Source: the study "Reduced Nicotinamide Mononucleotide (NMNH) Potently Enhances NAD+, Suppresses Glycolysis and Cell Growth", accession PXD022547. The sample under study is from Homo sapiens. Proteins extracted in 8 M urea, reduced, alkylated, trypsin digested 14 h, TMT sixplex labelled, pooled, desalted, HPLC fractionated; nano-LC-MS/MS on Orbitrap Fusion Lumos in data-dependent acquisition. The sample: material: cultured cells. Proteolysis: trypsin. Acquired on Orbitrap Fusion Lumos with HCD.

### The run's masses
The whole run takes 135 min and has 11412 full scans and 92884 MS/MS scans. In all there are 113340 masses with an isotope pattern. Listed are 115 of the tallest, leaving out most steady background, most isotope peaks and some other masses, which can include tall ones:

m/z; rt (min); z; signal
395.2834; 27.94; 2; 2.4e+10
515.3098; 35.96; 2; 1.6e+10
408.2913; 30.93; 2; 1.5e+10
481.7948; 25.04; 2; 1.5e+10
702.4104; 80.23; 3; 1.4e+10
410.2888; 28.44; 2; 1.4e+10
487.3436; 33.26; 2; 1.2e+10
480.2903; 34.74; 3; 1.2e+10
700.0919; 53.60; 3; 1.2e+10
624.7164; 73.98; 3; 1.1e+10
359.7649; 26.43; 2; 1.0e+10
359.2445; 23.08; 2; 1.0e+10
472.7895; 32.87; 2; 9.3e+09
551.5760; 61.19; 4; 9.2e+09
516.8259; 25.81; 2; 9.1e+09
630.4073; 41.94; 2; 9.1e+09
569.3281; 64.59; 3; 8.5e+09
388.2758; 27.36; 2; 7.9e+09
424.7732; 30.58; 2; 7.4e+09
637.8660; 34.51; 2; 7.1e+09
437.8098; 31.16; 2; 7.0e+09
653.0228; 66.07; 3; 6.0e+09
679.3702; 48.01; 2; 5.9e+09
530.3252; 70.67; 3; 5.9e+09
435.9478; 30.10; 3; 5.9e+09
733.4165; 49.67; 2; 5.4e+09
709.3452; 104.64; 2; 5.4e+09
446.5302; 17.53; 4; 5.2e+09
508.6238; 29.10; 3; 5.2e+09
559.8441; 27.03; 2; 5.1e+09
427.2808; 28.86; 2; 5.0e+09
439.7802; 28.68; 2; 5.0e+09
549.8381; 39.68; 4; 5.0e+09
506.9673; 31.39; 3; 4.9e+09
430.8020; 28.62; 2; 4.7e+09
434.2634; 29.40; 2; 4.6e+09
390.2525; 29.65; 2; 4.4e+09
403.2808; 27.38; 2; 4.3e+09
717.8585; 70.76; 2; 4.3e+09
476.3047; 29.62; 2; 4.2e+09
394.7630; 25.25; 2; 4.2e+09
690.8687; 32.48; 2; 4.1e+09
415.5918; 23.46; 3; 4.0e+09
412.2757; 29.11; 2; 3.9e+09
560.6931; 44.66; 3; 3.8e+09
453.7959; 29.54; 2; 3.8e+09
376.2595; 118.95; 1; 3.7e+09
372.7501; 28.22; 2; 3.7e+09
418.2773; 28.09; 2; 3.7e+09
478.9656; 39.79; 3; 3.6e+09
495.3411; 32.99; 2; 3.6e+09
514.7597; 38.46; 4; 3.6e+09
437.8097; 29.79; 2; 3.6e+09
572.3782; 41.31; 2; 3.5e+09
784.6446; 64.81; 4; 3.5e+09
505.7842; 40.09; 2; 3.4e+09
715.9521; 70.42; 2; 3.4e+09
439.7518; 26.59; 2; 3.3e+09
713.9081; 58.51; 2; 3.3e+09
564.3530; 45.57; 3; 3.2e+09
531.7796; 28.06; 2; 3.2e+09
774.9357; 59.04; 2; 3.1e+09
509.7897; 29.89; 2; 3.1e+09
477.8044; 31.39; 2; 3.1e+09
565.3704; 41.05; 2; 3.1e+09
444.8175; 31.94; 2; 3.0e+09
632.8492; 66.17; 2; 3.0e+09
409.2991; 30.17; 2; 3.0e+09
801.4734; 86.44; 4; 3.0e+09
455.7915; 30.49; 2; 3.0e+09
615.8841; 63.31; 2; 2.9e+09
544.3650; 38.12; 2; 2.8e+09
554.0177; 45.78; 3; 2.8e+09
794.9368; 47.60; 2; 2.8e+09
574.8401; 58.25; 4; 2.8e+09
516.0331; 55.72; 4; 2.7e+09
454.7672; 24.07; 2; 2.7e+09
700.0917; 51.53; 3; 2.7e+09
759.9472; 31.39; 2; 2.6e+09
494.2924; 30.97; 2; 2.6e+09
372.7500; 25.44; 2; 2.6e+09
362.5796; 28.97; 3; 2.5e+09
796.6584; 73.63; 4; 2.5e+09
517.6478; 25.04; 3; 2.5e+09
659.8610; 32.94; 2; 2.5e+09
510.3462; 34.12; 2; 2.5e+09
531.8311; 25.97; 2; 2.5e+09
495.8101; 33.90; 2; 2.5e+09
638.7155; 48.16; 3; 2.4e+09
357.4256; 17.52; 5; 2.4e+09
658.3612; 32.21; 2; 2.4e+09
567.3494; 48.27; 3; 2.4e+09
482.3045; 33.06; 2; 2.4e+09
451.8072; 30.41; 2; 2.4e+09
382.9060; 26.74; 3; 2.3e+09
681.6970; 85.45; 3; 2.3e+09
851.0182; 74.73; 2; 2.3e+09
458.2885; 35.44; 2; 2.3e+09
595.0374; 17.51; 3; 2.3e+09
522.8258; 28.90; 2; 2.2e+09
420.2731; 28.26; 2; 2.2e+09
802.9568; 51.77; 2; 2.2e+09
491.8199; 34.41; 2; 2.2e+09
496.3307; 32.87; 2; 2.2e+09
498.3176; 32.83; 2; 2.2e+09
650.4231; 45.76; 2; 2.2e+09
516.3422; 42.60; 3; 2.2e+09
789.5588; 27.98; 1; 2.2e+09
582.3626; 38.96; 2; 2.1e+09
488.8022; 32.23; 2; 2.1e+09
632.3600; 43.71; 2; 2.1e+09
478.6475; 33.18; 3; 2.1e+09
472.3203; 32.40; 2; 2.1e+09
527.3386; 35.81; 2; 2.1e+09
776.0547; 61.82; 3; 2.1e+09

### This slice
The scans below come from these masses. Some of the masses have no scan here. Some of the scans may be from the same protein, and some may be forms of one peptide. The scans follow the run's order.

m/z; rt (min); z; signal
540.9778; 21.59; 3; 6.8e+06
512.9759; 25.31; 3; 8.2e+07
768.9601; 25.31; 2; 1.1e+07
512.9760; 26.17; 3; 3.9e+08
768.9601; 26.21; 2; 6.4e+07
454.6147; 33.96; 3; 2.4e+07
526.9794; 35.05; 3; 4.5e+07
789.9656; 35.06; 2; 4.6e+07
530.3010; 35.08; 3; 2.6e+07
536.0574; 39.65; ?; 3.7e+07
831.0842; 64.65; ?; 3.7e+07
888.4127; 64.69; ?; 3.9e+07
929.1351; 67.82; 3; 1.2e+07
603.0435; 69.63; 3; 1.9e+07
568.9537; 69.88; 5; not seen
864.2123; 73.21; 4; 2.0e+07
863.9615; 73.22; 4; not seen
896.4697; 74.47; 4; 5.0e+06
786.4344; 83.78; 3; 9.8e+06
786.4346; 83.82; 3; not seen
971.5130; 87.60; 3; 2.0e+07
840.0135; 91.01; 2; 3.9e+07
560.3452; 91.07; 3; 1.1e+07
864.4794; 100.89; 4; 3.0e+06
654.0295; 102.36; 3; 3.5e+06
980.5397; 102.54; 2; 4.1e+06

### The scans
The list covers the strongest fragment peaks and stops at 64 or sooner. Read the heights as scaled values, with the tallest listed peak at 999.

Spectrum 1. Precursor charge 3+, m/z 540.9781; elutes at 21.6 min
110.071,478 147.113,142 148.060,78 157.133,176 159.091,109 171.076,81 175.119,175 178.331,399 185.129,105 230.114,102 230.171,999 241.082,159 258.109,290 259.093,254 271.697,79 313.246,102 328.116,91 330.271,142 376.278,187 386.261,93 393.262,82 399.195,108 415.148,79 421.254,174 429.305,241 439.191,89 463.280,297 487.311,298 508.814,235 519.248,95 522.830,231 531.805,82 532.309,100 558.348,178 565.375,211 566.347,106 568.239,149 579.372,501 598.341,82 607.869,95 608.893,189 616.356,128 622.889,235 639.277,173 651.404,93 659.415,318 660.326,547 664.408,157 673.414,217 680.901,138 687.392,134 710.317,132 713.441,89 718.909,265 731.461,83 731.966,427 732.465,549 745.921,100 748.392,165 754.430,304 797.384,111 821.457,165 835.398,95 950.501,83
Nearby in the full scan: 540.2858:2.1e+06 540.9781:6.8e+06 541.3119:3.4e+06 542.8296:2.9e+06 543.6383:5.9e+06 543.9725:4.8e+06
Annotation: 148.060 [y(1)] | 821.457 [y(5)] | 950.501 [y(6)] | 718.909 [y(8)++] | 754.430 [y(9)++] | 185.129 [b(2)] | 271.697 [b(3)++] | 579.372 [b(6)++] | 622.889 [b(7)++] | 673.414 [b(8)++] | 258.109 [y(2)-H2O] | 259.093 [y(2)-NH3] | 745.921 [y(9)-NH3++] | 664.408 [b(8)-H2O++] | 157.133 [a(2)] | 558.348 [AK[+229.1629]E internal] | 598.341 [K[+229.1629]EE-H2O internal] | 616.356 [K[+229.1629]EE internal] | 687.392 [AK[+229.1629]EE internal] | 230.171 [cleaved tag]
First choice: IAK[+229.1629]EEK[+229.1629]STQE
Conf.: 99%
From: tRNA (guanine(10)-N(2))-methyltransferase TRMT11 (TRMT11, Q7Z4G4)

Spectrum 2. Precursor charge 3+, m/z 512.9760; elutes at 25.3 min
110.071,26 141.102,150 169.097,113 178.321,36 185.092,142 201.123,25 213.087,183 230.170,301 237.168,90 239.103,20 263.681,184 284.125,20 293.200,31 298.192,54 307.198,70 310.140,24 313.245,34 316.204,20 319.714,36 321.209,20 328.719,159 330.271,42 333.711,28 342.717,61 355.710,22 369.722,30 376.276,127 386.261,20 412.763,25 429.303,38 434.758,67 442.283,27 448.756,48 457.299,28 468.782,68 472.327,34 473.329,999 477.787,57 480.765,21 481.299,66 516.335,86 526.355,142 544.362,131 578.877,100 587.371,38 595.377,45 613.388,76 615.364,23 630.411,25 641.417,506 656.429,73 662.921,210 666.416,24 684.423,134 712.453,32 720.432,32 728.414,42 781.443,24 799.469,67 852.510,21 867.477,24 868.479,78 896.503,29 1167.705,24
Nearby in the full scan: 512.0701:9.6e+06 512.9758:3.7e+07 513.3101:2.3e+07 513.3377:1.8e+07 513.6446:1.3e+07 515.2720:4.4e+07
Annotation: 376.276 [y(1)] | 473.329 [y(2)] | 237.168 [y(2)++] | 544.362 [y(3)] | 641.417 [y(4)] | 321.209 [y(4)++] | 712.453 [y(5)] | 578.877 [y(7)++] | 662.921 [y(9)++] | 442.283 [y(9)+++] | 720.432 [y(10)++] | 213.087 [b(2)] | 310.140 [b(3)] | 369.722 [b(5)++] | 896.503 [b(7)] | 448.756 [b(7)++] | 526.355 [y(3)-H2O] | 185.092 [a(2)] | 141.102 [PA-CO internal] | 169.097 [PA internal] | 284.125 [DPA internal] | 429.303 [AK[+229.1629] internal] | 516.335 [AK[+229.1629]S internal] | 587.371 [AK[+229.1629]SA internal] | 613.388 [PAK[+229.1629]S internal] | 684.423 [PAK[+229.1629]SA internal] | 230.170 [cleaved tag]
First choice: PDPAK[+229.1629]SAPAPK[+229.1629]
Conf.: 99%
From: Histone H2B type 1-H (H2BC9, Q93079) (or a close relative)

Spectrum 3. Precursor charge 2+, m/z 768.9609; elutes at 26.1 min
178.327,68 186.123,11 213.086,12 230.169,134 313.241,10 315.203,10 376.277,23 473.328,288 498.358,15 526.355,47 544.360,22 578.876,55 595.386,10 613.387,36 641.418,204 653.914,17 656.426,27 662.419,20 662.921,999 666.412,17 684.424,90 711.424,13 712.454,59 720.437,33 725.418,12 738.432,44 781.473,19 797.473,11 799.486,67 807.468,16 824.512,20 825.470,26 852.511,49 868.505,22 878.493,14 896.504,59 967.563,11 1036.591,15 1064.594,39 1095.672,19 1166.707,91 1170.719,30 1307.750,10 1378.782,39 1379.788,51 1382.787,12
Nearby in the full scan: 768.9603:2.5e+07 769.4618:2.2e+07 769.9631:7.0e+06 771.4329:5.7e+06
The same neutral mass as scan 2, at another charge. Shared peaks include scan 2's y(1), y(2), y(3), y(4), y(5), y(7)++, y(9)++ and y(10)++.
Annotation: 376.277 [y(1)] | 473.328 [y(2)] | 544.360 [y(3)] | 641.418 [y(4)] | 712.454 [y(5)] | 799.486 [y(6)] | 578.876 [y(7)++] | 662.921 [y(9)++] | 720.437 [y(10)++] | 213.086 [b(2)] | 738.432 [b(5)] | 825.470 [b(6)] | 896.504 [b(7)] | 1064.594 [b(9)] | 526.355 [y(3)-H2O] | 781.473 [y(6)-H2O] | 653.914 [y(9)-H2O++] | 711.424 [y(10)-H2O++] | 878.493 [b(7)-H2O] | 797.473 [a(6)] | 868.505 [a(7)] | 613.387 [PAK[+229.1629]S internal] | 684.424 [PAK[+229.1629]SA internal] | 230.169 [cleaved tag]
First choice: PDPAK[+229.1629]SAPAPK[+229.1629]
Conf.: 99%
From: Histone H2B type 1-H (H2BC9, Q93079) (or a close relative)

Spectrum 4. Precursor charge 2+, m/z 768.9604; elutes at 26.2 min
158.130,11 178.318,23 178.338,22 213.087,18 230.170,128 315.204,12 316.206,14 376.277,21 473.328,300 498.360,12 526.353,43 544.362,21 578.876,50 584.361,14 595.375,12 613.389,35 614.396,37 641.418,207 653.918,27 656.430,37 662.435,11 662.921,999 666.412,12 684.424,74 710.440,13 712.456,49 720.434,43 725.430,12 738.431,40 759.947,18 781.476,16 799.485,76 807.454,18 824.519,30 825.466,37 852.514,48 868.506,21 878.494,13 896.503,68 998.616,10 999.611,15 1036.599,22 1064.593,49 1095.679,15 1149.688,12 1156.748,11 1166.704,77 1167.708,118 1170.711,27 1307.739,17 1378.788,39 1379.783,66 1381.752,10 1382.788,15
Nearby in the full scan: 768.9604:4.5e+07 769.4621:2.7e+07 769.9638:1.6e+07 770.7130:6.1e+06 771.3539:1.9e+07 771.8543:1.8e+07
The same neutral mass as scan 2, at another charge. Shared peaks include that scan's y(1), y(2), y(3), y(4), y(5), y(7)++, y(9)++ and y(10)++.
Annotation: 376.277 [y(1)] | 473.328 [y(2)] | 544.362 [y(3)] | 641.418 [y(4)] | 712.456 [y(5)] | 799.485 [y(6)] | 1156.748 [y(7)] | 578.876 [y(7)++] | 614.396 [y(8)++] | 662.921 [y(9)++] | 720.434 [y(10)++] | 213.087 [b(2)] | 738.431 [b(5)] | 825.466 [b(6)] | 896.503 [b(7)] | 1064.593 [b(9)] | 526.353 [y(3)-H2O] | 781.476 [y(6)-H2O] | 653.918 [y(9)-H2O++] | 807.454 [b(6)-H2O] | 878.494 [b(7)-H2O] | 710.440 [a(5)] | 868.506 [a(7)] | 1036.599 [a(9)] | 613.389 [PAK[+229.1629]S internal] | 684.424 [PAK[+229.1629]SA internal] | 230.170 [cleaved tag]
First choice: PDPAK[+229.1629]SAPAPK[+229.1629]
Conf.: 99%
From: Histone H2B type 1-H (H2BC9, Q93079) (or a close relative)

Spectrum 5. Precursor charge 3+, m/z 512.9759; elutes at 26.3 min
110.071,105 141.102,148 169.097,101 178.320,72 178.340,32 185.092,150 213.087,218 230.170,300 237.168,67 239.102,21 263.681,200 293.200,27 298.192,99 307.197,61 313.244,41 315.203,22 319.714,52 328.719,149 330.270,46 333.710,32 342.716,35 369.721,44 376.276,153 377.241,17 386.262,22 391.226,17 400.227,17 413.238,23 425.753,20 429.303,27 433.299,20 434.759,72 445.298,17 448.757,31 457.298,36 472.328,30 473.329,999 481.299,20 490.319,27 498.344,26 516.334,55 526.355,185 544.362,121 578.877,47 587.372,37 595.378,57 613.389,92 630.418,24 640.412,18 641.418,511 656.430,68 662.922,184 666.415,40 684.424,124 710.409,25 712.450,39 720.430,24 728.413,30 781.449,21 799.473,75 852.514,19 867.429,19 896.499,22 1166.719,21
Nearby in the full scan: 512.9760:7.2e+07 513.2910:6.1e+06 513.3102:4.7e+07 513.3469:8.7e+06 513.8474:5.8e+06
The same precursor as scan 2. The peaks in common include that scan's y(2), y(2)++, y(3), y(4), y(5), y(7)++, y(9)++ and y(10)++.
Annotation: 376.276 [y(1)] | 473.329 [y(2)] | 237.168 [y(2)++] | 544.362 [y(3)] | 641.418 [y(4)] | 712.450 [y(5)] | 578.877 [y(7)++] | 662.922 [y(9)++] | 720.430 [y(10)++] | 213.087 [b(2)] | 369.721 [b(5)++] | 413.238 [b(6)++] | 896.499 [b(7)] | 448.757 [b(7)++] | 526.355 [y(3)-H2O] | 185.092 [a(2)] | 141.102 [PA-CO internal] | 169.097 [PA internal] | 429.303 [AK[+229.1629] internal] | 445.298 [K[+229.1629]S internal] | 516.334 [AK[+229.1629]S internal] | 587.372 [AK[+229.1629]SA internal] | 613.389 [PAK[+229.1629]S internal] | 684.424 [PAK[+229.1629]SA internal] | 230.170 [cleaved tag]
First choice: PDPAK[+229.1629]SAPAPK[+229.1629]
Conf.: 99%
From: Histone H2B type 1-H (H2BC9, Q93079) (or a close relative)

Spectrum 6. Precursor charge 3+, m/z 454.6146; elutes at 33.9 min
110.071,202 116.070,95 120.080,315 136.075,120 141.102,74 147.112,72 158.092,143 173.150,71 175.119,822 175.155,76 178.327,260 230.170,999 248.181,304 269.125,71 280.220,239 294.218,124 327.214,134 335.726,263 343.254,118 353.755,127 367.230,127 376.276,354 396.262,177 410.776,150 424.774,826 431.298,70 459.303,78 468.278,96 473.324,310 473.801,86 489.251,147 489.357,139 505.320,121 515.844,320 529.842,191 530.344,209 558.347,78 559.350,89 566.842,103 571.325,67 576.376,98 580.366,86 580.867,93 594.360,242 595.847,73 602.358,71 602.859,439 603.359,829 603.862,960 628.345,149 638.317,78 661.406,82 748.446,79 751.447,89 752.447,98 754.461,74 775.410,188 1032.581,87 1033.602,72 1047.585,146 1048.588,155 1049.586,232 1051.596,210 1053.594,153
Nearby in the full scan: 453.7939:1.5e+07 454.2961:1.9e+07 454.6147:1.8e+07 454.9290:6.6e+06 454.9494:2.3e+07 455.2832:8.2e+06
Annotation: 175.119 [y(1)] | 571.325 [y(5)] | 628.345 [y(6)] | 775.410 [y(7)] | 294.218 [b(1)++] | 396.262 [b(3)++] | 424.774 [b(4)++] | 529.842 [b(6)++] | 594.360 [b(7)++] | 158.092 [y(1)-NH3] | 120.080 [F immonium] | 230.170 [cleaved tag] | 530.344 [b(6)++ 13C]
First choice: [+229.1629]-K[+229.1629]FGGPLER
Conf.: 99%
From: Chromodomain-helicase-DNA-binding protein 1 (CHD1, O14646)

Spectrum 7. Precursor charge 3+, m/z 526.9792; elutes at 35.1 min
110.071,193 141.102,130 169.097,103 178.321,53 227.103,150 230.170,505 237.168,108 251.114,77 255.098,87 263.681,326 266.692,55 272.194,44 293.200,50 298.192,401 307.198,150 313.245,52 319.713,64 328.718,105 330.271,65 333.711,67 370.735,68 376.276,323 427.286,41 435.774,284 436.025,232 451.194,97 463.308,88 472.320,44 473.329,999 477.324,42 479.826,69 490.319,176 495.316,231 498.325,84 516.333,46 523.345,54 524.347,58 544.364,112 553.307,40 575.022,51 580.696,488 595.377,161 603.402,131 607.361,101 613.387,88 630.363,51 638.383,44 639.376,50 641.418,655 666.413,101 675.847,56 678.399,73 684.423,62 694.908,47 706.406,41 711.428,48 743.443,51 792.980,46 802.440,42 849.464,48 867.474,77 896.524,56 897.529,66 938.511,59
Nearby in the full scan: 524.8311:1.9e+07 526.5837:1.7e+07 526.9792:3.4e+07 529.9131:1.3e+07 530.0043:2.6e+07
Against scan 3, the neutral mass is about 42.01 Da heavier. The peaks in common include that scan's y(1), y(2), y(3) and y(4). Shifted by that mass: that scan's b(2) to 255.098, b(6) to 867.474, b(7) to 938.511.
Annotation: 376.276 [y(1)] | 473.329 [y(2)] | 237.168 [y(2)++] | 544.364 [y(3)] | 641.418 [y(4)] | 255.098 [b(2)] | 867.474 [b(6)] | 938.511 [b(7)] | 711.428 [y(10)-H2O++] | 849.464 [b(6)-H2O] | 227.103 [a(2)] | 498.325 [AK[+229.1629]S-H2O internal] | 516.333 [AK[+229.1629]S internal] | 613.387 [PAK[+229.1629]S internal] | 684.423 [PAK[+229.1629]SA internal] | 230.170 [cleaved tag]
First choice: [+42.0106]-PDPAK[+229.1629]SAPAPK[+229.1629]
Conf.: 99%
From: Histone H2B type 1-H (H2BC9, Q93079) (or a close relative)

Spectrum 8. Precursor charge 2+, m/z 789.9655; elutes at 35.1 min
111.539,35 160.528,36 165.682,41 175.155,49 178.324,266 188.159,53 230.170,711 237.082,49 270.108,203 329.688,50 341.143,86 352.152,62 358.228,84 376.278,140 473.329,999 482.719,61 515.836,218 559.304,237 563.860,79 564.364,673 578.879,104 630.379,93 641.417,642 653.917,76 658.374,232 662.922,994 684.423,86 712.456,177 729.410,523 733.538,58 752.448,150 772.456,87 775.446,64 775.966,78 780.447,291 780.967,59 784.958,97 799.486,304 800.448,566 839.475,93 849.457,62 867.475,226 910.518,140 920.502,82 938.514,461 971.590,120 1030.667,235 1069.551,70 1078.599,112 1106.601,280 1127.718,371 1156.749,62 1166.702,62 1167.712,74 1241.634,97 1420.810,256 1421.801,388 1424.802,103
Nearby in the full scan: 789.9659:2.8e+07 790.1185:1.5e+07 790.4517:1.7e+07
Same neutral mass as scan 7, at another charge and at about the same time. The peaks in common include that scan's b(6), b(7), y(1), y(2) and y(4).
Annotation: 376.278 [y(1)] | 473.329 [y(2)] | 641.417 [y(4)] | 712.456 [y(5)] | 799.486 [y(6)] | 1156.749 [y(7)] | 578.879 [y(7)++] | 662.922 [y(9)++] | 352.152 [b(3)] | 780.447 [b(5)] | 867.475 [b(6)] | 938.514 [b(7)] | 1106.601 [b(9)] | 653.917 [y(9)-H2O++] | 237.082 [b(2)-H2O] | 849.457 [b(6)-H2O] | 920.502 [b(7)-H2O] | 752.448 [a(5)] | 910.518 [a(7)] | 780.967 [precursor-H2O++] | 684.423 [PAK[+229.1629]SA internal] | 230.170 [cleaved tag]
First choice: [+42.0106]-PDPAK[+229.1629]SAPAPK[+229.1629]
Conf.: 99%
From: Histone H2B type 1-H (H2BC9, Q93079) (or a close relative)
Likely co-fragmented peptide: [+229.1629]-QSNVAAPGDATPPAEK[+229.1629]K[+229.1629] (3+), giving 559.304 [b(3)] | 658.374 [b(4)] | 729.410 [b(5)] | 733.538 [y(2)] | 800.448 [b(6)] | 1030.667 [y(5)] | 1069.551 [b(9)] | 1127.718 [y(6)] | 1241.634 [b(11)]

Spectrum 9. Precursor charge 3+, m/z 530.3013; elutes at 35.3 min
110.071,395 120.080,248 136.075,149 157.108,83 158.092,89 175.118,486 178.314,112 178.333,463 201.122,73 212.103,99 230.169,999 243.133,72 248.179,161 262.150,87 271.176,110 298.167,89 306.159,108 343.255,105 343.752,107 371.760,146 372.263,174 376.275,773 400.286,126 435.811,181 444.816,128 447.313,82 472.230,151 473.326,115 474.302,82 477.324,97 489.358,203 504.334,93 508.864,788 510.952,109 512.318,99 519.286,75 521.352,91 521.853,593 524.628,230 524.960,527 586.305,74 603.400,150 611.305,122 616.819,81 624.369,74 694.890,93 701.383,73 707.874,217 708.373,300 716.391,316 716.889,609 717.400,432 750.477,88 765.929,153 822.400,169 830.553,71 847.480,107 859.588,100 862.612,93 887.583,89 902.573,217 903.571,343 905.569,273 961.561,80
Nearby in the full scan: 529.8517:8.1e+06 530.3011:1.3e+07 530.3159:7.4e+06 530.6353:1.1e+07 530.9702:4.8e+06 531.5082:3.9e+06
Annotation: 376.275 [y(1)] | 489.358 [y(2)] | 603.400 [y(3)] | 961.561 [y(6)] | 472.230 [b(3)] | 847.480 [y(5)-NH3] | 611.305 [b(4)-NH3] | 306.159 [b(4)-NH3++] | 822.400 [b(6)-NH3] | 524.628 [precursor-NH3+++] | 120.080 [F immonium] | 230.169 [cleaved tag]
First choice: RWERPNFNIK[+229.1629]
Conf.: 99%
From: Large ribosomal subunit protein bL19m (MRPL19, P49406)

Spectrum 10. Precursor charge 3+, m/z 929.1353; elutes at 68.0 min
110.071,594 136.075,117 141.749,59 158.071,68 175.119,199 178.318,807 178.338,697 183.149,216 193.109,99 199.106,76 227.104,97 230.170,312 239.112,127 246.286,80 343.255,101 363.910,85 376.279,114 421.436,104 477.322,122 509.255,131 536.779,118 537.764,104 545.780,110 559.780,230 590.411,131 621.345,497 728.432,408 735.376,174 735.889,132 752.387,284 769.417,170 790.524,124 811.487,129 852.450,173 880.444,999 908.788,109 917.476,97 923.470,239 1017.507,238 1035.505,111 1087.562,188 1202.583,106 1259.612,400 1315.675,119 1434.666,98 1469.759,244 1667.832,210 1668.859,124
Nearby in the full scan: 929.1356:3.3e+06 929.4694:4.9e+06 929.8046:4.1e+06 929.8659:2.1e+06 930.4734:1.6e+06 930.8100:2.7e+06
Annotation: 175.119 [y(1)] | 728.432 [y(6)] | 1087.562 [y(9)] | 1202.583 [y(10)] | 1259.612 [y(11)] | 1469.759 [y(13)] | 735.376 [y(13)++] | 343.255 [b(1)] | 621.345 [b(3)] | 752.387 [b(4)] | 880.444 [b(5)] | 1017.507 [b(6)] | 509.255 [b(6)++] | 559.780 [b(7)++] | 852.450 [a(5)] | 199.106 [TP internal] | 227.104 [EP internal] | 239.112 [HT internal] | 110.071 [H immonium] | 136.075 [Y immonium] | 230.170 [cleaved tag]
First choice: [+229.1629]-LYDMQHTPTPIGDETEPTIIER
Conf.: 99%
From: GATOR2 complex protein MIOS (MIOS, Q9NXC5)

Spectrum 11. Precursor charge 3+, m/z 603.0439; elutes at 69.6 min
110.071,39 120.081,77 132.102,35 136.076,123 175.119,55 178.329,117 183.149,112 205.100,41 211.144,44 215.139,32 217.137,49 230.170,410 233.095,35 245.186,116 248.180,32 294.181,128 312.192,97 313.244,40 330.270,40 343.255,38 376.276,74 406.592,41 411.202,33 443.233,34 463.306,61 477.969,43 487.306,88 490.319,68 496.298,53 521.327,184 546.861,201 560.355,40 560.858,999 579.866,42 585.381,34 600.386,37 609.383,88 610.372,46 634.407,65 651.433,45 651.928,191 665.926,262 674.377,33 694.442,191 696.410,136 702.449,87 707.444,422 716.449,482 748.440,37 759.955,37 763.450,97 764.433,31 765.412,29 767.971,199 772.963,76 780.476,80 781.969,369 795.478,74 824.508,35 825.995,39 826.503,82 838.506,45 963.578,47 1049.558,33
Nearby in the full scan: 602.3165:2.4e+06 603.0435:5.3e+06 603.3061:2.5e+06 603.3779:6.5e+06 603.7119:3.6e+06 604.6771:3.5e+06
Annotation: 132.102 [y(1)] | 245.186 [y(2)] | 521.327 [b(2)] | 634.407 [b(3)] | 763.450 [b(4)] | 560.858 [b(5)++] | 609.383 [b(6)++] | 665.926 [b(7)++] | 716.449 [b(8)++] | 781.969 [b(9)++] | 838.506 [b(10)++] | 707.444 [b(8)-H2O++] | 772.963 [b(9)-H2O++] | 330.270 [a(1)] | 183.149 [PI-CO internal] | 205.100 [TM-CO internal] | 211.144 [PI internal] | 215.139 [IT internal] | 233.095 [TM internal] | 294.181 [PIT-H2O internal] | 312.192 [PIT internal] | 443.233 [PITM internal] | 487.306 [EK[+229.1629] internal] | 600.386 [LEK[+229.1629] internal] | 136.076 [Y immonium] | 230.170 [cleaved tag]
First choice: [+229.1629]-KYLEK[+229.1629]PITMLL
Conf.: 70%
Lower-ranked matches: K[+229.1629]YLEK[+229.1629]PITMLL - 30%
From: Dihydrolipoyllysine-residue acetyltransferase component of pyruvate dehydrogenase complex, mitochondrial (DLAT, P10515)

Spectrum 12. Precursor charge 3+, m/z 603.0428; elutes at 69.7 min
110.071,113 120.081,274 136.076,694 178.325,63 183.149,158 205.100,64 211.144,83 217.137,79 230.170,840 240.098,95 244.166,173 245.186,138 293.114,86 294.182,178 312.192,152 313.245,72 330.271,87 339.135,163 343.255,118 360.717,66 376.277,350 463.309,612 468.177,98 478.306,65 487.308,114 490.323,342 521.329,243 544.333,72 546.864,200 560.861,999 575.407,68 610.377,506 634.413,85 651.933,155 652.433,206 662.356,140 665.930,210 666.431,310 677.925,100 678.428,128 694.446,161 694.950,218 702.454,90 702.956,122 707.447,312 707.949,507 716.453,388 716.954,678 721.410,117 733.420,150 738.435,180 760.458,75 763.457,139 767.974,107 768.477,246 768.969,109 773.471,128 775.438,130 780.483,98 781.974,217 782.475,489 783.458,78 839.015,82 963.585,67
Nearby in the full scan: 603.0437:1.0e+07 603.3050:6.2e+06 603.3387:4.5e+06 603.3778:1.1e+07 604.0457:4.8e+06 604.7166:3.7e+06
Annotation: 245.186 [y(2)] | 521.329 [b(2)] | 634.413 [b(3)] | 763.457 [b(4)] | 560.861 [b(5)++] | 665.930 [b(7)++] | 716.453 [b(8)++] | 781.974 [b(9)++] | 707.447 [b(8)-H2O++] | 330.271 [a(1)] | 294.182 [PIT-H2O internal] | 312.192 [PIT internal] | 136.076 [Y immonium] | 230.170 [cleaved tag] | 666.431 [b(7)++ 13C] | 707.949 [b(8)-H2O++ 13C]
First choice: K[+229.1629]YLEK[+229.1629]PITMLL
Conf.: 70%
Lower-ranked matches: [+229.1629]-KYLEK[+229.1629]PITMLL - 15%; other - 15%
From: Dihydrolipoyllysine-residue acetyltransferase component of pyruvate dehydrogenase complex, mitochondrial (DLAT, P10515)

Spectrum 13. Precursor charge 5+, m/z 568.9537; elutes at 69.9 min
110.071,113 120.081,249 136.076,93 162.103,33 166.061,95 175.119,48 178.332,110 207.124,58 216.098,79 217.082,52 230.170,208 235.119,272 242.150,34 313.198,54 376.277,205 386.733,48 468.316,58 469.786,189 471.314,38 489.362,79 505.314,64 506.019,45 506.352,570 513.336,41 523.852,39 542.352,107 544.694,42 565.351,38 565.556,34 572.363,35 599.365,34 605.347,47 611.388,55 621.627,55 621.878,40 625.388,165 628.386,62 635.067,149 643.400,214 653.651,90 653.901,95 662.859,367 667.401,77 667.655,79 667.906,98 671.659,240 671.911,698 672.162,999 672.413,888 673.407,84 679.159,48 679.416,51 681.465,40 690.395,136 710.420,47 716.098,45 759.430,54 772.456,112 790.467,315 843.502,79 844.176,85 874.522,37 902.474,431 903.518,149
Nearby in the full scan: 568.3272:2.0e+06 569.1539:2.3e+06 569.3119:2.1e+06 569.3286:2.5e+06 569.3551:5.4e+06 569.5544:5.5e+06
Annotation: 376.277 [y(1)] | 523.852 [y(5)++] | 506.352 [y(7)+++] | 544.694 [y(8)+++] | 611.388 [y(10)+++] | 635.067 [y(11)+++] | 673.407 [y(12)+++] | 716.098 [y(13)+++] | 469.786 [b(6)++] | 605.347 [b(9)++] | 662.859 [b(10)++] | 468.316 [b(2)-NH3] | 565.351 [precursor-H2O^5] | 230.170 [cleaved tag] | 565.556 [precursor-H2O^5 13C]
First choice: [+229.1629]-VRPLQDAAEDLK[+229.1629]AK[+229.1629]LEK[+229.1629]
Conf.: 85%
Lower-ranked matches: other - 15%
From: E3 ubiquitin-protein ligase TRIM11 (TRIM11, Q96F44)

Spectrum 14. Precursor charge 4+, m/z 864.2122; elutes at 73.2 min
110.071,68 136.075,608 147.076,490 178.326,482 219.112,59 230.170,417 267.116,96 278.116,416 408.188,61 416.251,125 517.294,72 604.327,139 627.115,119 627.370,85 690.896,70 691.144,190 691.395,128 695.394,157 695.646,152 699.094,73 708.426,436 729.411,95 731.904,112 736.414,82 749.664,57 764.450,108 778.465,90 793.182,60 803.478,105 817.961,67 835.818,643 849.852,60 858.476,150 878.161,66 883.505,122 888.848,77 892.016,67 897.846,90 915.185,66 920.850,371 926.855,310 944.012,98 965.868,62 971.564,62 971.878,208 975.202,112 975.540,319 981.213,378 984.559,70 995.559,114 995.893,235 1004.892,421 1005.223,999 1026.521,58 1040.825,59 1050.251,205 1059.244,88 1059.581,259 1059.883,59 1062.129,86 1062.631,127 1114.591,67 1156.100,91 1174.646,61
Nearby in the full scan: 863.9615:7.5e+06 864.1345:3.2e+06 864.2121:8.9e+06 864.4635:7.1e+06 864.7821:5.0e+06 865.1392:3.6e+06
Annotation: 147.076 [y(1)] | 278.116 [y(2)] | 416.251 [b(1)] | 517.294 [b(2)] | 604.327 [b(3)] | 764.450 [b(9)++] | 883.505 [b(11)++] | 1062.129 [b(12)++] | 708.426 [b(12)+++] | 778.465 [b(14)+++] | 835.818 [b(16)+++] | 897.846 [b(17)+++] | 926.855 [b(18)+++] | 981.213 [b(19)+++] | 1004.892 [b(20)+++] | 1059.244 [b(21)+++] | 110.071 [H immonium] | 136.075 [Y immonium] | 230.170 [cleaved tag] | 1005.223 [b(20)+++ 13C] | 1059.581 [b(21)+++ 13C] | 1062.631 [b(12)++ 13C]
First choice: [+229.1629]-WTSPQVIK[+229.1629]ETHK[+229.1629]PLGDWSYAYMQ selected as M+1
Conf.: 99%
From: Delta-1-pyrroline-5-carboxylate dehydrogenase, mitochondrial (ALDH4A1, P30038)

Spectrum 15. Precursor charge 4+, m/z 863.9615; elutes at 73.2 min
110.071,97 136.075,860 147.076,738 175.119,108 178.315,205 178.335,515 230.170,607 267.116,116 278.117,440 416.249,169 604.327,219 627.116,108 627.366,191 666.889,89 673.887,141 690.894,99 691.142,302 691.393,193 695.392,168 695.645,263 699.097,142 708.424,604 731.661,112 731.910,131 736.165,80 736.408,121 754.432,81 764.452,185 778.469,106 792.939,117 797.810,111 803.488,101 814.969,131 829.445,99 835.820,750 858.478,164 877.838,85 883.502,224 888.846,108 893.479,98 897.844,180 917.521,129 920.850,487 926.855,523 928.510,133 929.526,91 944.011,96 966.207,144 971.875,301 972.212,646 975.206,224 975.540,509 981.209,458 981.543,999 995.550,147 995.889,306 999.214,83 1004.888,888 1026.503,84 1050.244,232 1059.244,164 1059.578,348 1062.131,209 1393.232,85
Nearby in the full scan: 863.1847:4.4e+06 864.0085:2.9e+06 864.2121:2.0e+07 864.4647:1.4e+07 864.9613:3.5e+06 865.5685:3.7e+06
Annotation: 147.076 [y(1)] | 278.117 [y(2)] | 416.249 [b(1)] | 604.327 [b(3)] | 829.445 [b(5)] | 928.510 [b(6)] | 764.452 [b(9)++] | 814.969 [b(10)++] | 883.502 [b(11)++] | 1062.131 [b(12)++] | 708.424 [b(12)+++] | 778.469 [b(14)+++] | 835.820 [b(16)+++] | 897.844 [b(17)+++] | 926.855 [b(18)+++] | 981.209 [b(19)+++] | 1004.888 [b(20)+++] | 1059.244 [b(21)+++] | 110.071 [H immonium] | 136.075 [Y immonium] | 230.170 [cleaved tag] | 981.543 [b(19)+++ 13C] | 1059.578 [b(21)+++ 13C]
First choice: [+229.1629]-WTSPQVIK[+229.1629]ETHK[+229.1629]PLGDWSYAYMQ
Conf.: 99%
From: Delta-1-pyrroline-5-carboxylate dehydrogenase, mitochondrial (ALDH4A1, P30038)

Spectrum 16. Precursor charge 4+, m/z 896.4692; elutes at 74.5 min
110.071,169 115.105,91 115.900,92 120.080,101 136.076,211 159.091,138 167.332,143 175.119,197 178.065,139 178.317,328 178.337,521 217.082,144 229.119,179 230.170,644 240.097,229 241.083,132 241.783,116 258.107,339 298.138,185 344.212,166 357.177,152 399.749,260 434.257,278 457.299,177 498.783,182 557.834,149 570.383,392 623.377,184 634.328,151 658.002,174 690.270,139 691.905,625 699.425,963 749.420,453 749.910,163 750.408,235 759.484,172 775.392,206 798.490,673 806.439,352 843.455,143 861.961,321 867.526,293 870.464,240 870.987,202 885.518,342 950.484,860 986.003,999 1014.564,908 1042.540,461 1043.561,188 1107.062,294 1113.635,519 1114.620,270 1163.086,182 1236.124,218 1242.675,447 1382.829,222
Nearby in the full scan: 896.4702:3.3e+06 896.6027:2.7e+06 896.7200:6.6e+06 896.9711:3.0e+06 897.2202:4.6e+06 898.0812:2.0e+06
Annotation: 175.119 [y(1)] | 623.377 [y(9)++] | 691.905 [y(10)++] | 749.420 [y(11)++] | 806.439 [y(12)++] | 870.464 [y(13)++] | 950.484 [y(14)++] | 986.003 [y(15)++] | 1042.540 [y(16)++] | 1107.062 [y(17)++] | 344.212 [b(1)] | 457.299 [b(2)] | 570.383 [b(3)] | 699.425 [b(4)] | 798.490 [b(5)] | 885.518 [b(6)] | 1014.564 [b(7)] | 1113.635 [b(8)] | 1242.675 [b(9)] | 861.961 [y(13)-NH3++] | 217.082 [SE internal] | 229.119 [EV internal] | 240.097 [EQ-H2O internal] | 258.107 [EQ internal] | 357.177 [VEQ internal] | 110.071 [H immonium] | 230.170 [cleaved tag]
First choice: [+229.1629]-NLLEVSEVEQELAC[+57.0215]QNDHSSALQNIK[+229.1629]R
Conf.: 99%
From: Vacuolar protein sorting-associated protein 45 (VPS45, Q9NRW7)

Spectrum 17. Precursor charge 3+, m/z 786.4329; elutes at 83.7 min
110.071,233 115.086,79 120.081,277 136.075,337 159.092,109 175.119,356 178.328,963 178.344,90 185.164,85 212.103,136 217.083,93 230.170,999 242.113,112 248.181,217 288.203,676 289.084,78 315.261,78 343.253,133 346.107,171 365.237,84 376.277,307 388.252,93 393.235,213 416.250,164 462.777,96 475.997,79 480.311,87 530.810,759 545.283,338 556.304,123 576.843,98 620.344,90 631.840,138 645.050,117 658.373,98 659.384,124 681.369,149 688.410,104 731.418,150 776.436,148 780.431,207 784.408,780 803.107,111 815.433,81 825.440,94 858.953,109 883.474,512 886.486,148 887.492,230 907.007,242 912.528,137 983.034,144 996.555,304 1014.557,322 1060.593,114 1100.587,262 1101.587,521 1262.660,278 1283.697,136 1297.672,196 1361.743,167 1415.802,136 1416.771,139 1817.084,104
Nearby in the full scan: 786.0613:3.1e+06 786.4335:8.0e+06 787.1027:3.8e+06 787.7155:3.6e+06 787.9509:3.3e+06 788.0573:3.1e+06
Annotation: 175.119 [y(1)] | 545.283 [y(4)] | 1060.593 [y(7)] | 530.810 [y(7)++] | 1262.660 [y(9)] | 631.840 [y(9)++] | 1361.743 [y(10)] | 681.369 [y(10)++] | 983.034 [y(15)++] | 393.235 [b(1)] | 556.304 [b(2)] | 784.408 [b(4)] | 883.474 [b(5)] | 996.555 [b(6)] | 1297.672 [b(9)] | 907.007 [b(12)++] | 365.237 [a(1)] | 780.431 [precursor-H2O+++] | 136.075 [Y immonium] | 159.092 [W immonium] | 230.170 [cleaved tag]
First choice: [+229.1629]-YYLDVLVSDASK[+229.1629]PSWR
Conf.: 99%
From: tRNA (guanine(10)-N(2))-methyltransferase TRMT11 (TRMT11, Q7Z4G4)

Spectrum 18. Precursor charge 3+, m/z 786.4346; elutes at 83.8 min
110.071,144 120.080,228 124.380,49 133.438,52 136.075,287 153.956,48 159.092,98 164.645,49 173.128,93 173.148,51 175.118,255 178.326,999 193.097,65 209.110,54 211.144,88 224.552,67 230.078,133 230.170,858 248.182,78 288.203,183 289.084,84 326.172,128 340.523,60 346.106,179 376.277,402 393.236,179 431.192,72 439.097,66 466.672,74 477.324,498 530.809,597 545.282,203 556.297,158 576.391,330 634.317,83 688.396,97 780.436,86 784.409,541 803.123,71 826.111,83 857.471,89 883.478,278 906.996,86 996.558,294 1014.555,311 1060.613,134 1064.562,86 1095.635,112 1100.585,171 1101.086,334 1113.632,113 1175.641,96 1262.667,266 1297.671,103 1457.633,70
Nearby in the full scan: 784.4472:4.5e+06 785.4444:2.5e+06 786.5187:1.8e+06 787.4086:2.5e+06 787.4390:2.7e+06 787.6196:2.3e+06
Same precursor as scan 17 and at about the same time. Shared peaks include that scan's b(6), b(9), b(12)++, y(1), y(4), y(7), y(7)++ and y(9).
Annotation: 175.118 [y(1)] | 545.282 [y(4)] | 1060.613 [y(7)] | 530.809 [y(7)++] | 1175.641 [y(8)] | 1262.667 [y(9)] | 393.236 [b(1)] | 556.297 [b(2)] | 784.409 [b(4)] | 883.478 [b(5)] | 996.558 [b(6)] | 1095.635 [b(7)] | 1297.671 [b(9)] | 906.996 [b(12)++] | 780.436 [precursor-H2O+++] | 136.075 [Y immonium] | 159.092 [W immonium] | 230.170 [cleaved tag]
First choice: [+229.1629]-YYLDVLVSDASK[+229.1629]PSWR
Conf.: 99%
From: tRNA (guanine(10)-N(2))-methyltransferase TRMT11 (TRMT11, Q7Z4G4)

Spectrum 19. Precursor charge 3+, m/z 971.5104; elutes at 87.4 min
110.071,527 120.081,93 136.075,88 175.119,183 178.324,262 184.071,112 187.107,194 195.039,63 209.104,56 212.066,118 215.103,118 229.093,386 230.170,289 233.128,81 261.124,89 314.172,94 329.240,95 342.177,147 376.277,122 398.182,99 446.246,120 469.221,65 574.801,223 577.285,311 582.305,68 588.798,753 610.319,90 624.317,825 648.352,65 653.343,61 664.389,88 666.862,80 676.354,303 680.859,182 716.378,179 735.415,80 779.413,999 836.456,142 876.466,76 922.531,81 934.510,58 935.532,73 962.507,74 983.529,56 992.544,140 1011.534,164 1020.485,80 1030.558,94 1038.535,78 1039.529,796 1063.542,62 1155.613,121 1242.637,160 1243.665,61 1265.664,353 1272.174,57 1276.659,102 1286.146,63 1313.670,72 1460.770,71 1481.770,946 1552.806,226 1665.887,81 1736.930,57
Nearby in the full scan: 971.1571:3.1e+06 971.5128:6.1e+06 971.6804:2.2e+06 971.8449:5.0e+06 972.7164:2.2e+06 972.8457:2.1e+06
Annotation: 175.119 [y(1)] | 836.456 [y(8)] | 935.532 [y(9)] | 992.544 [y(10)] | 1155.613 [y(11)] | 1242.637 [y(12)] | 1313.670 [y(13)] | 1481.770 [y(15)] | 1552.806 [y(16)] | 1665.887 [y(17)] | 1736.930 [y(18)] | 329.240 [b(1)] | 664.389 [b(4)] | 779.413 [b(5)] | 876.466 [b(6)] | 1039.529 [b(7)] | 588.798 [b(8)++] | 624.317 [b(9)++] | 680.859 [b(10)++] | 716.378 [b(11)++] | 1011.534 [a(7)] | 209.104 [HA internal] | 233.128 [PY-CO internal] | 261.124 [PY internal] | 398.182 [PYH internal] | 469.221 [PYHA internal] | 582.305 [PYHAL internal] | 653.343 [PYHALA internal] | 110.071 [H immonium] | 136.075 [Y immonium] | 230.170 [cleaved tag]
First choice: [+229.1629]-VYTADPYHALAPAASYGVGAVASLYR
Conf.: 99%
From: RNA binding protein fox-1 homolog 2 (RBFOX2, O43251)

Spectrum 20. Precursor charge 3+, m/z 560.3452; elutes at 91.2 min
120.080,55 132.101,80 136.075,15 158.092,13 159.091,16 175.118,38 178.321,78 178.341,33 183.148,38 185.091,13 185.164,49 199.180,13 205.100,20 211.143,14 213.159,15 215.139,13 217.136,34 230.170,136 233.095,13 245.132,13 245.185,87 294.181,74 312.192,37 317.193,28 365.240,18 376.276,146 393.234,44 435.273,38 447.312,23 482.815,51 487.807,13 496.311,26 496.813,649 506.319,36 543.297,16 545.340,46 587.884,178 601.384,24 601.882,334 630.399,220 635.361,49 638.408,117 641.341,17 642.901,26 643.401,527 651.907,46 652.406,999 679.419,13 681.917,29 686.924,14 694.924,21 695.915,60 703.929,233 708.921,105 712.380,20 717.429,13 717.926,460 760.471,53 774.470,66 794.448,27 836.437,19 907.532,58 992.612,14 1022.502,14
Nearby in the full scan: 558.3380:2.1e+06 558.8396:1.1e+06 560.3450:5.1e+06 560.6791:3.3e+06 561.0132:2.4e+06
Annotation: 132.101 [y(1)] | 245.185 [y(2)] | 393.234 [b(1)] | 506.319 [b(2)] | 635.361 [b(3)] | 992.612 [b(4)] | 496.813 [b(4)++] | 545.340 [b(5)++] | 601.882 [b(6)++] | 652.406 [b(7)++] | 717.926 [b(8)++] | 774.470 [b(9)++] | 487.807 [b(4)-H2O++] | 643.401 [b(7)-H2O++] | 708.921 [b(8)-H2O++] | 365.240 [a(1)] | 183.148 [PI-CO internal] | 205.100 [TM-CO internal] | 211.143 [PI internal] | 215.139 [IT internal] | 217.136 [ML-CO internal] | 233.095 [TM internal] | 245.132 [ML internal] | 294.181 [PIT-H2O internal] | 312.192 [PIT internal] | 136.075 [Y immonium] | 230.170 [cleaved tag]
First choice: [+229.1629]-YLEK[+229.1629]PITMLL
Conf.: 99%
From: Dihydrolipoyllysine-residue acetyltransferase component of pyruvate dehydrogenase complex, mitochondrial (DLAT, P10515)

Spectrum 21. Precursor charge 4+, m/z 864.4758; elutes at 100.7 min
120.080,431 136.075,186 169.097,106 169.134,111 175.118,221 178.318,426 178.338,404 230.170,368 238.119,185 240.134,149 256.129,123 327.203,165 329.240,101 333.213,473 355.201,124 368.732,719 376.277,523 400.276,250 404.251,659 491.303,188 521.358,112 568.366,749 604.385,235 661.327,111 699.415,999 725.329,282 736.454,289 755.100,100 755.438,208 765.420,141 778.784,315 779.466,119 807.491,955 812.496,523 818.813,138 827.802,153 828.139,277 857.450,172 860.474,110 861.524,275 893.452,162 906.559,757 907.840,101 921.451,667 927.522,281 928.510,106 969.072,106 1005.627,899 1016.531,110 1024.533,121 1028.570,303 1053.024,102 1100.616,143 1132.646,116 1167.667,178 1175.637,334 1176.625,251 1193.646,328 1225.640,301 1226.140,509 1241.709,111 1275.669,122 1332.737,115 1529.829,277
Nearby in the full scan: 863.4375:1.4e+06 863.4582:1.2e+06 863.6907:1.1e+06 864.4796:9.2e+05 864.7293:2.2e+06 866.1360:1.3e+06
Annotation: 175.118 [y(1)] | 699.415 [y(6)] | 812.496 [y(7)] | 927.522 [y(8)] | 1028.570 [y(9)] | 1175.637 [y(10)] | 1529.829 [y(14)] | 765.420 [y(14)++] | 1225.640 [y(24)++] | 329.240 [b(1)] | 400.276 [b(2)] | 568.366 [b(4)] | 736.454 [b(6)] | 807.491 [b(7)] | 906.559 [b(8)] | 1005.627 [b(9)] | 1193.646 [y(24)-CH4SO++] | 169.097 [AP internal] | 238.119 [PTG-H2O internal] | 240.134 [APA internal] | 256.129 [PTG internal] | 120.080 [F immonium] | 230.170 [cleaved tag] | 1226.140 [y(24)++ 13C]
First choice: [+229.1629]-VAPAPAAVVPPTGPGM[+15.9949]APVPTGVFTDIPISNIR
Conf.: 90%
From: Dihydrolipoyllysine-residue acetyltransferase component of pyruvate dehydrogenase complex, mitochondrial (DLAT, P10515)

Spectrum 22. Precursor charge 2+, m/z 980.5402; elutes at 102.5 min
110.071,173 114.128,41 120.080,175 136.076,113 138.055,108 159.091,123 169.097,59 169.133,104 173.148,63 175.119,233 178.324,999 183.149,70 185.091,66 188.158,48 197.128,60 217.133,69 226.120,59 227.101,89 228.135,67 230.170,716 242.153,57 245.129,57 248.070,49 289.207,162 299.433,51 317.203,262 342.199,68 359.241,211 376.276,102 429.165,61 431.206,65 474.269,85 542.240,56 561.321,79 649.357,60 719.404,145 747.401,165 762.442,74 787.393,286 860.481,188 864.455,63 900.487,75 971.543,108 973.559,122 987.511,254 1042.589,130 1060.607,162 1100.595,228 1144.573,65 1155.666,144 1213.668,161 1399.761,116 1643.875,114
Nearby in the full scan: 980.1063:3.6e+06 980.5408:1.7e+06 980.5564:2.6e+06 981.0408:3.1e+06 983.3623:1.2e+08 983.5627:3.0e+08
Annotation: 175.119 [y(1)] | 359.241 [y(3)] | 474.269 [y(4)] | 787.393 [y(7)] | 900.487 [y(8)] | 987.511 [y(9)] | 1100.595 [y(10)] | 1213.668 [y(11)] | 1399.761 [y(12)] | 1643.875 [y(14)] | 317.203 [b(1)] | 561.321 [b(3)] | 747.401 [b(4)] | 860.481 [b(5)] | 973.559 [b(6)] | 1060.607 [b(7)] | 1042.589 [b(7)-H2O] | 1155.666 [b(8)-H2O] | 289.207 [a(1)] | 719.404 [a(4)] | 971.543 [precursor-H2O++] | 185.091 [PS internal] | 217.133 [PF-CO internal] | 245.129 [PF internal] | 431.206 [PFW internal] | 120.080 [F immonium] | 159.091 [W immonium] | 230.170 [cleaved tag]
First choice: [+229.1629]-SPFWILSIPSEDIAR
Conf.: 99%
From: tRNA (guanine(10)-N(2))-methyltransferase TRMT11 (TRMT11, Q7Z4G4)

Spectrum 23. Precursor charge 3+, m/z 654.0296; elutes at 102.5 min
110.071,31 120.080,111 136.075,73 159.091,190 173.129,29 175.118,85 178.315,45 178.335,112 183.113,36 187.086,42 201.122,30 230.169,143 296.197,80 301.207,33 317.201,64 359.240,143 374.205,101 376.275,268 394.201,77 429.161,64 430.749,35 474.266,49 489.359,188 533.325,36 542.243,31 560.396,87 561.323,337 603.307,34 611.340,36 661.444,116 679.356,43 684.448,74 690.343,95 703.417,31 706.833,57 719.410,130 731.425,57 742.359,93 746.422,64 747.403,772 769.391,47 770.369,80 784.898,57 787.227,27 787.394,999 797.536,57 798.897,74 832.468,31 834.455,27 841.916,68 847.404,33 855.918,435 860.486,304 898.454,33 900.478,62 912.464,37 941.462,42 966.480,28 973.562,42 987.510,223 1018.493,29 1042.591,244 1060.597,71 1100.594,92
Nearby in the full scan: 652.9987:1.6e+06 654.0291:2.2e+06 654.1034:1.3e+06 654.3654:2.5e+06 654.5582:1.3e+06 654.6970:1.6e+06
The same neutral mass as scan 22, at another charge and at about the same time. Shared peaks include that scan's b(7), y(1), y(3), y(4), y(7), y(8), y(9) and y(10).
Annotation: 175.118 [y(1)] | 359.240 [y(3)] | 474.266 [y(4)] | 603.307 [y(5)] | 690.343 [y(6)] | 787.394 [y(7)] | 394.201 [y(7)++] | 900.478 [y(8)] | 987.510 [y(9)] | 1100.594 [y(10)] | 317.201 [b(1)] | 561.323 [b(3)] | 747.403 [b(4)] | 860.486 [b(5)] | 973.562 [b(6)] | 1060.597 [b(7)] | 770.369 [y(7)-NH3] | 1042.591 [b(7)-H2O] | 533.325 [a(3)] | 719.410 [a(4)] | 173.129 [LS-CO internal] | 183.113 [LS-H2O internal] | 201.122 [LS internal] | 429.161 [PSED internal] | 542.243 [PSEDI internal] | 120.080 [F immonium] | 159.091 [W immonium] | 230.169 [cleaved tag]
First choice: [+229.1629]-SPFWILSIPSEDIAR
Conf.: 99%
From: tRNA (guanine(10)-N(2))-methyltransferase TRMT11 (TRMT11, Q7Z4G4)
Likely co-fragmented peptide: [+229.1629]-AYTNFDAERDALNIETAIK[+229.1629] (4+), giving 376.275 [y(1)] | 489.359 [y(2)] | 560.396 [y(3)] | 661.444 [y(4)] | 679.356 [b(4)] | 941.462 [b(6)]

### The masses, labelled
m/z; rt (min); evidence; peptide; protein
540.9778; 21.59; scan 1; IAK[+229.1629]EEK[+229.1629]STQE; TRMT11
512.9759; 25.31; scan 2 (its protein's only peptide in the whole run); PDPAK[+229.1629]SAPAPK[+229.1629]; H2BC9 (or a close relative) (rests on one peptide)
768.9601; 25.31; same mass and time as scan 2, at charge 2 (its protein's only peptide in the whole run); PDPAK[+229.1629]SAPAPK[+229.1629]; H2BC9 (or a close relative) (rests on one peptide)
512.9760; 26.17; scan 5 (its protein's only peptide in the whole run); PDPAK[+229.1629]SAPAPK[+229.1629]; H2BC9 (or a close relative) (rests on one peptide)
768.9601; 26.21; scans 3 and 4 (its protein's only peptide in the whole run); PDPAK[+229.1629]SAPAPK[+229.1629]; H2BC9 (or a close relative) (rests on one peptide)
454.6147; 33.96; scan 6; [+229.1629]-K[+229.1629]FGGPLER; CHD1
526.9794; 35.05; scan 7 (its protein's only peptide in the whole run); [+42.0106]-PDPAK[+229.1629]SAPAPK[+229.1629]; H2BC9 (or a close relative) (rests on one peptide)
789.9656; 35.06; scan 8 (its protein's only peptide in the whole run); [+42.0106]-PDPAK[+229.1629]SAPAPK[+229.1629]; H2BC9 (or a close relative) (rests on one peptide)
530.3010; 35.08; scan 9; RWERPNFNIK[+229.1629]; MRPL19
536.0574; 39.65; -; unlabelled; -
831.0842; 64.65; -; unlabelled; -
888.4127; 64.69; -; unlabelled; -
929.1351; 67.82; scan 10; [+229.1629]-LYDMQHTPTPIGDETEPTIIER; MIOS
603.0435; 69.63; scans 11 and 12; [+229.1629]-KYLEK[+229.1629]PITMLL (site uncertain); DLAT
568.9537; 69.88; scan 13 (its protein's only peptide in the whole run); [+229.1629]-VRPLQDAAEDLK[+229.1629]AK[+229.1629]LEK[+229.1629]; TRIM11 (rests on one peptide)
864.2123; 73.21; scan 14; [+229.1629]-WTSPQVIK[+229.1629]ETHK[+229.1629]PLGDWSYAYMQ selected as M+1; ALDH4A1
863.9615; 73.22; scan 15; [+229.1629]-WTSPQVIK[+229.1629]ETHK[+229.1629]PLGDWSYAYMQ; ALDH4A1
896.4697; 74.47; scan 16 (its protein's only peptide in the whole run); [+229.1629]-NLLEVSEVEQELAC[+57.0215]QNDHSSALQNIK[+229.1629]R; VPS45 (rests on one peptide)
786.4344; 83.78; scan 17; [+229.1629]-YYLDVLVSDASK[+229.1629]PSWR; TRMT11
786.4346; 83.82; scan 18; [+229.1629]-YYLDVLVSDASK[+229.1629]PSWR; TRMT11
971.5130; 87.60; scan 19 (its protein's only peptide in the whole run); [+229.1629]-VYTADPYHALAPAASYGVGAVASLYR; RBFOX2 (rests on one peptide)
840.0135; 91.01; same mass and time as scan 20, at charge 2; [+229.1629]-YLEK[+229.1629]PITMLL; DLAT
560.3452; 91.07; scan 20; [+229.1629]-YLEK[+229.1629]PITMLL; DLAT
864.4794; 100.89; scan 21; [+229.1629]-VAPAPAAVVPPTGPGM[+15.9949]APVPTGVFTDIPISNIR; DLAT
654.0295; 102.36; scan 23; [+229.1629]-SPFWILSIPSEDIAR; TRMT11
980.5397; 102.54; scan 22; [+229.1629]-SPFWILSIPSEDIAR; TRMT11

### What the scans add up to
- Scans 1, 17, 18, 22 and 23: 3 peptides of tRNA (guanine(10)-N(2))-methyltransferase TRMT11 (TRMT11, Q7Z4G4). These scans cover residues 47-61, 282-297 and 454-463 of its 463 residues.
- Scans 11, 12, 20 and 21: 3 peptides of Dihydrolipoyllysine-residue acetyltransferase component of pyruvate dehydrogenase complex, mitochondrial (DLAT, P10515). These scans cover residues 397-429 and 637-647 of its 647 residues.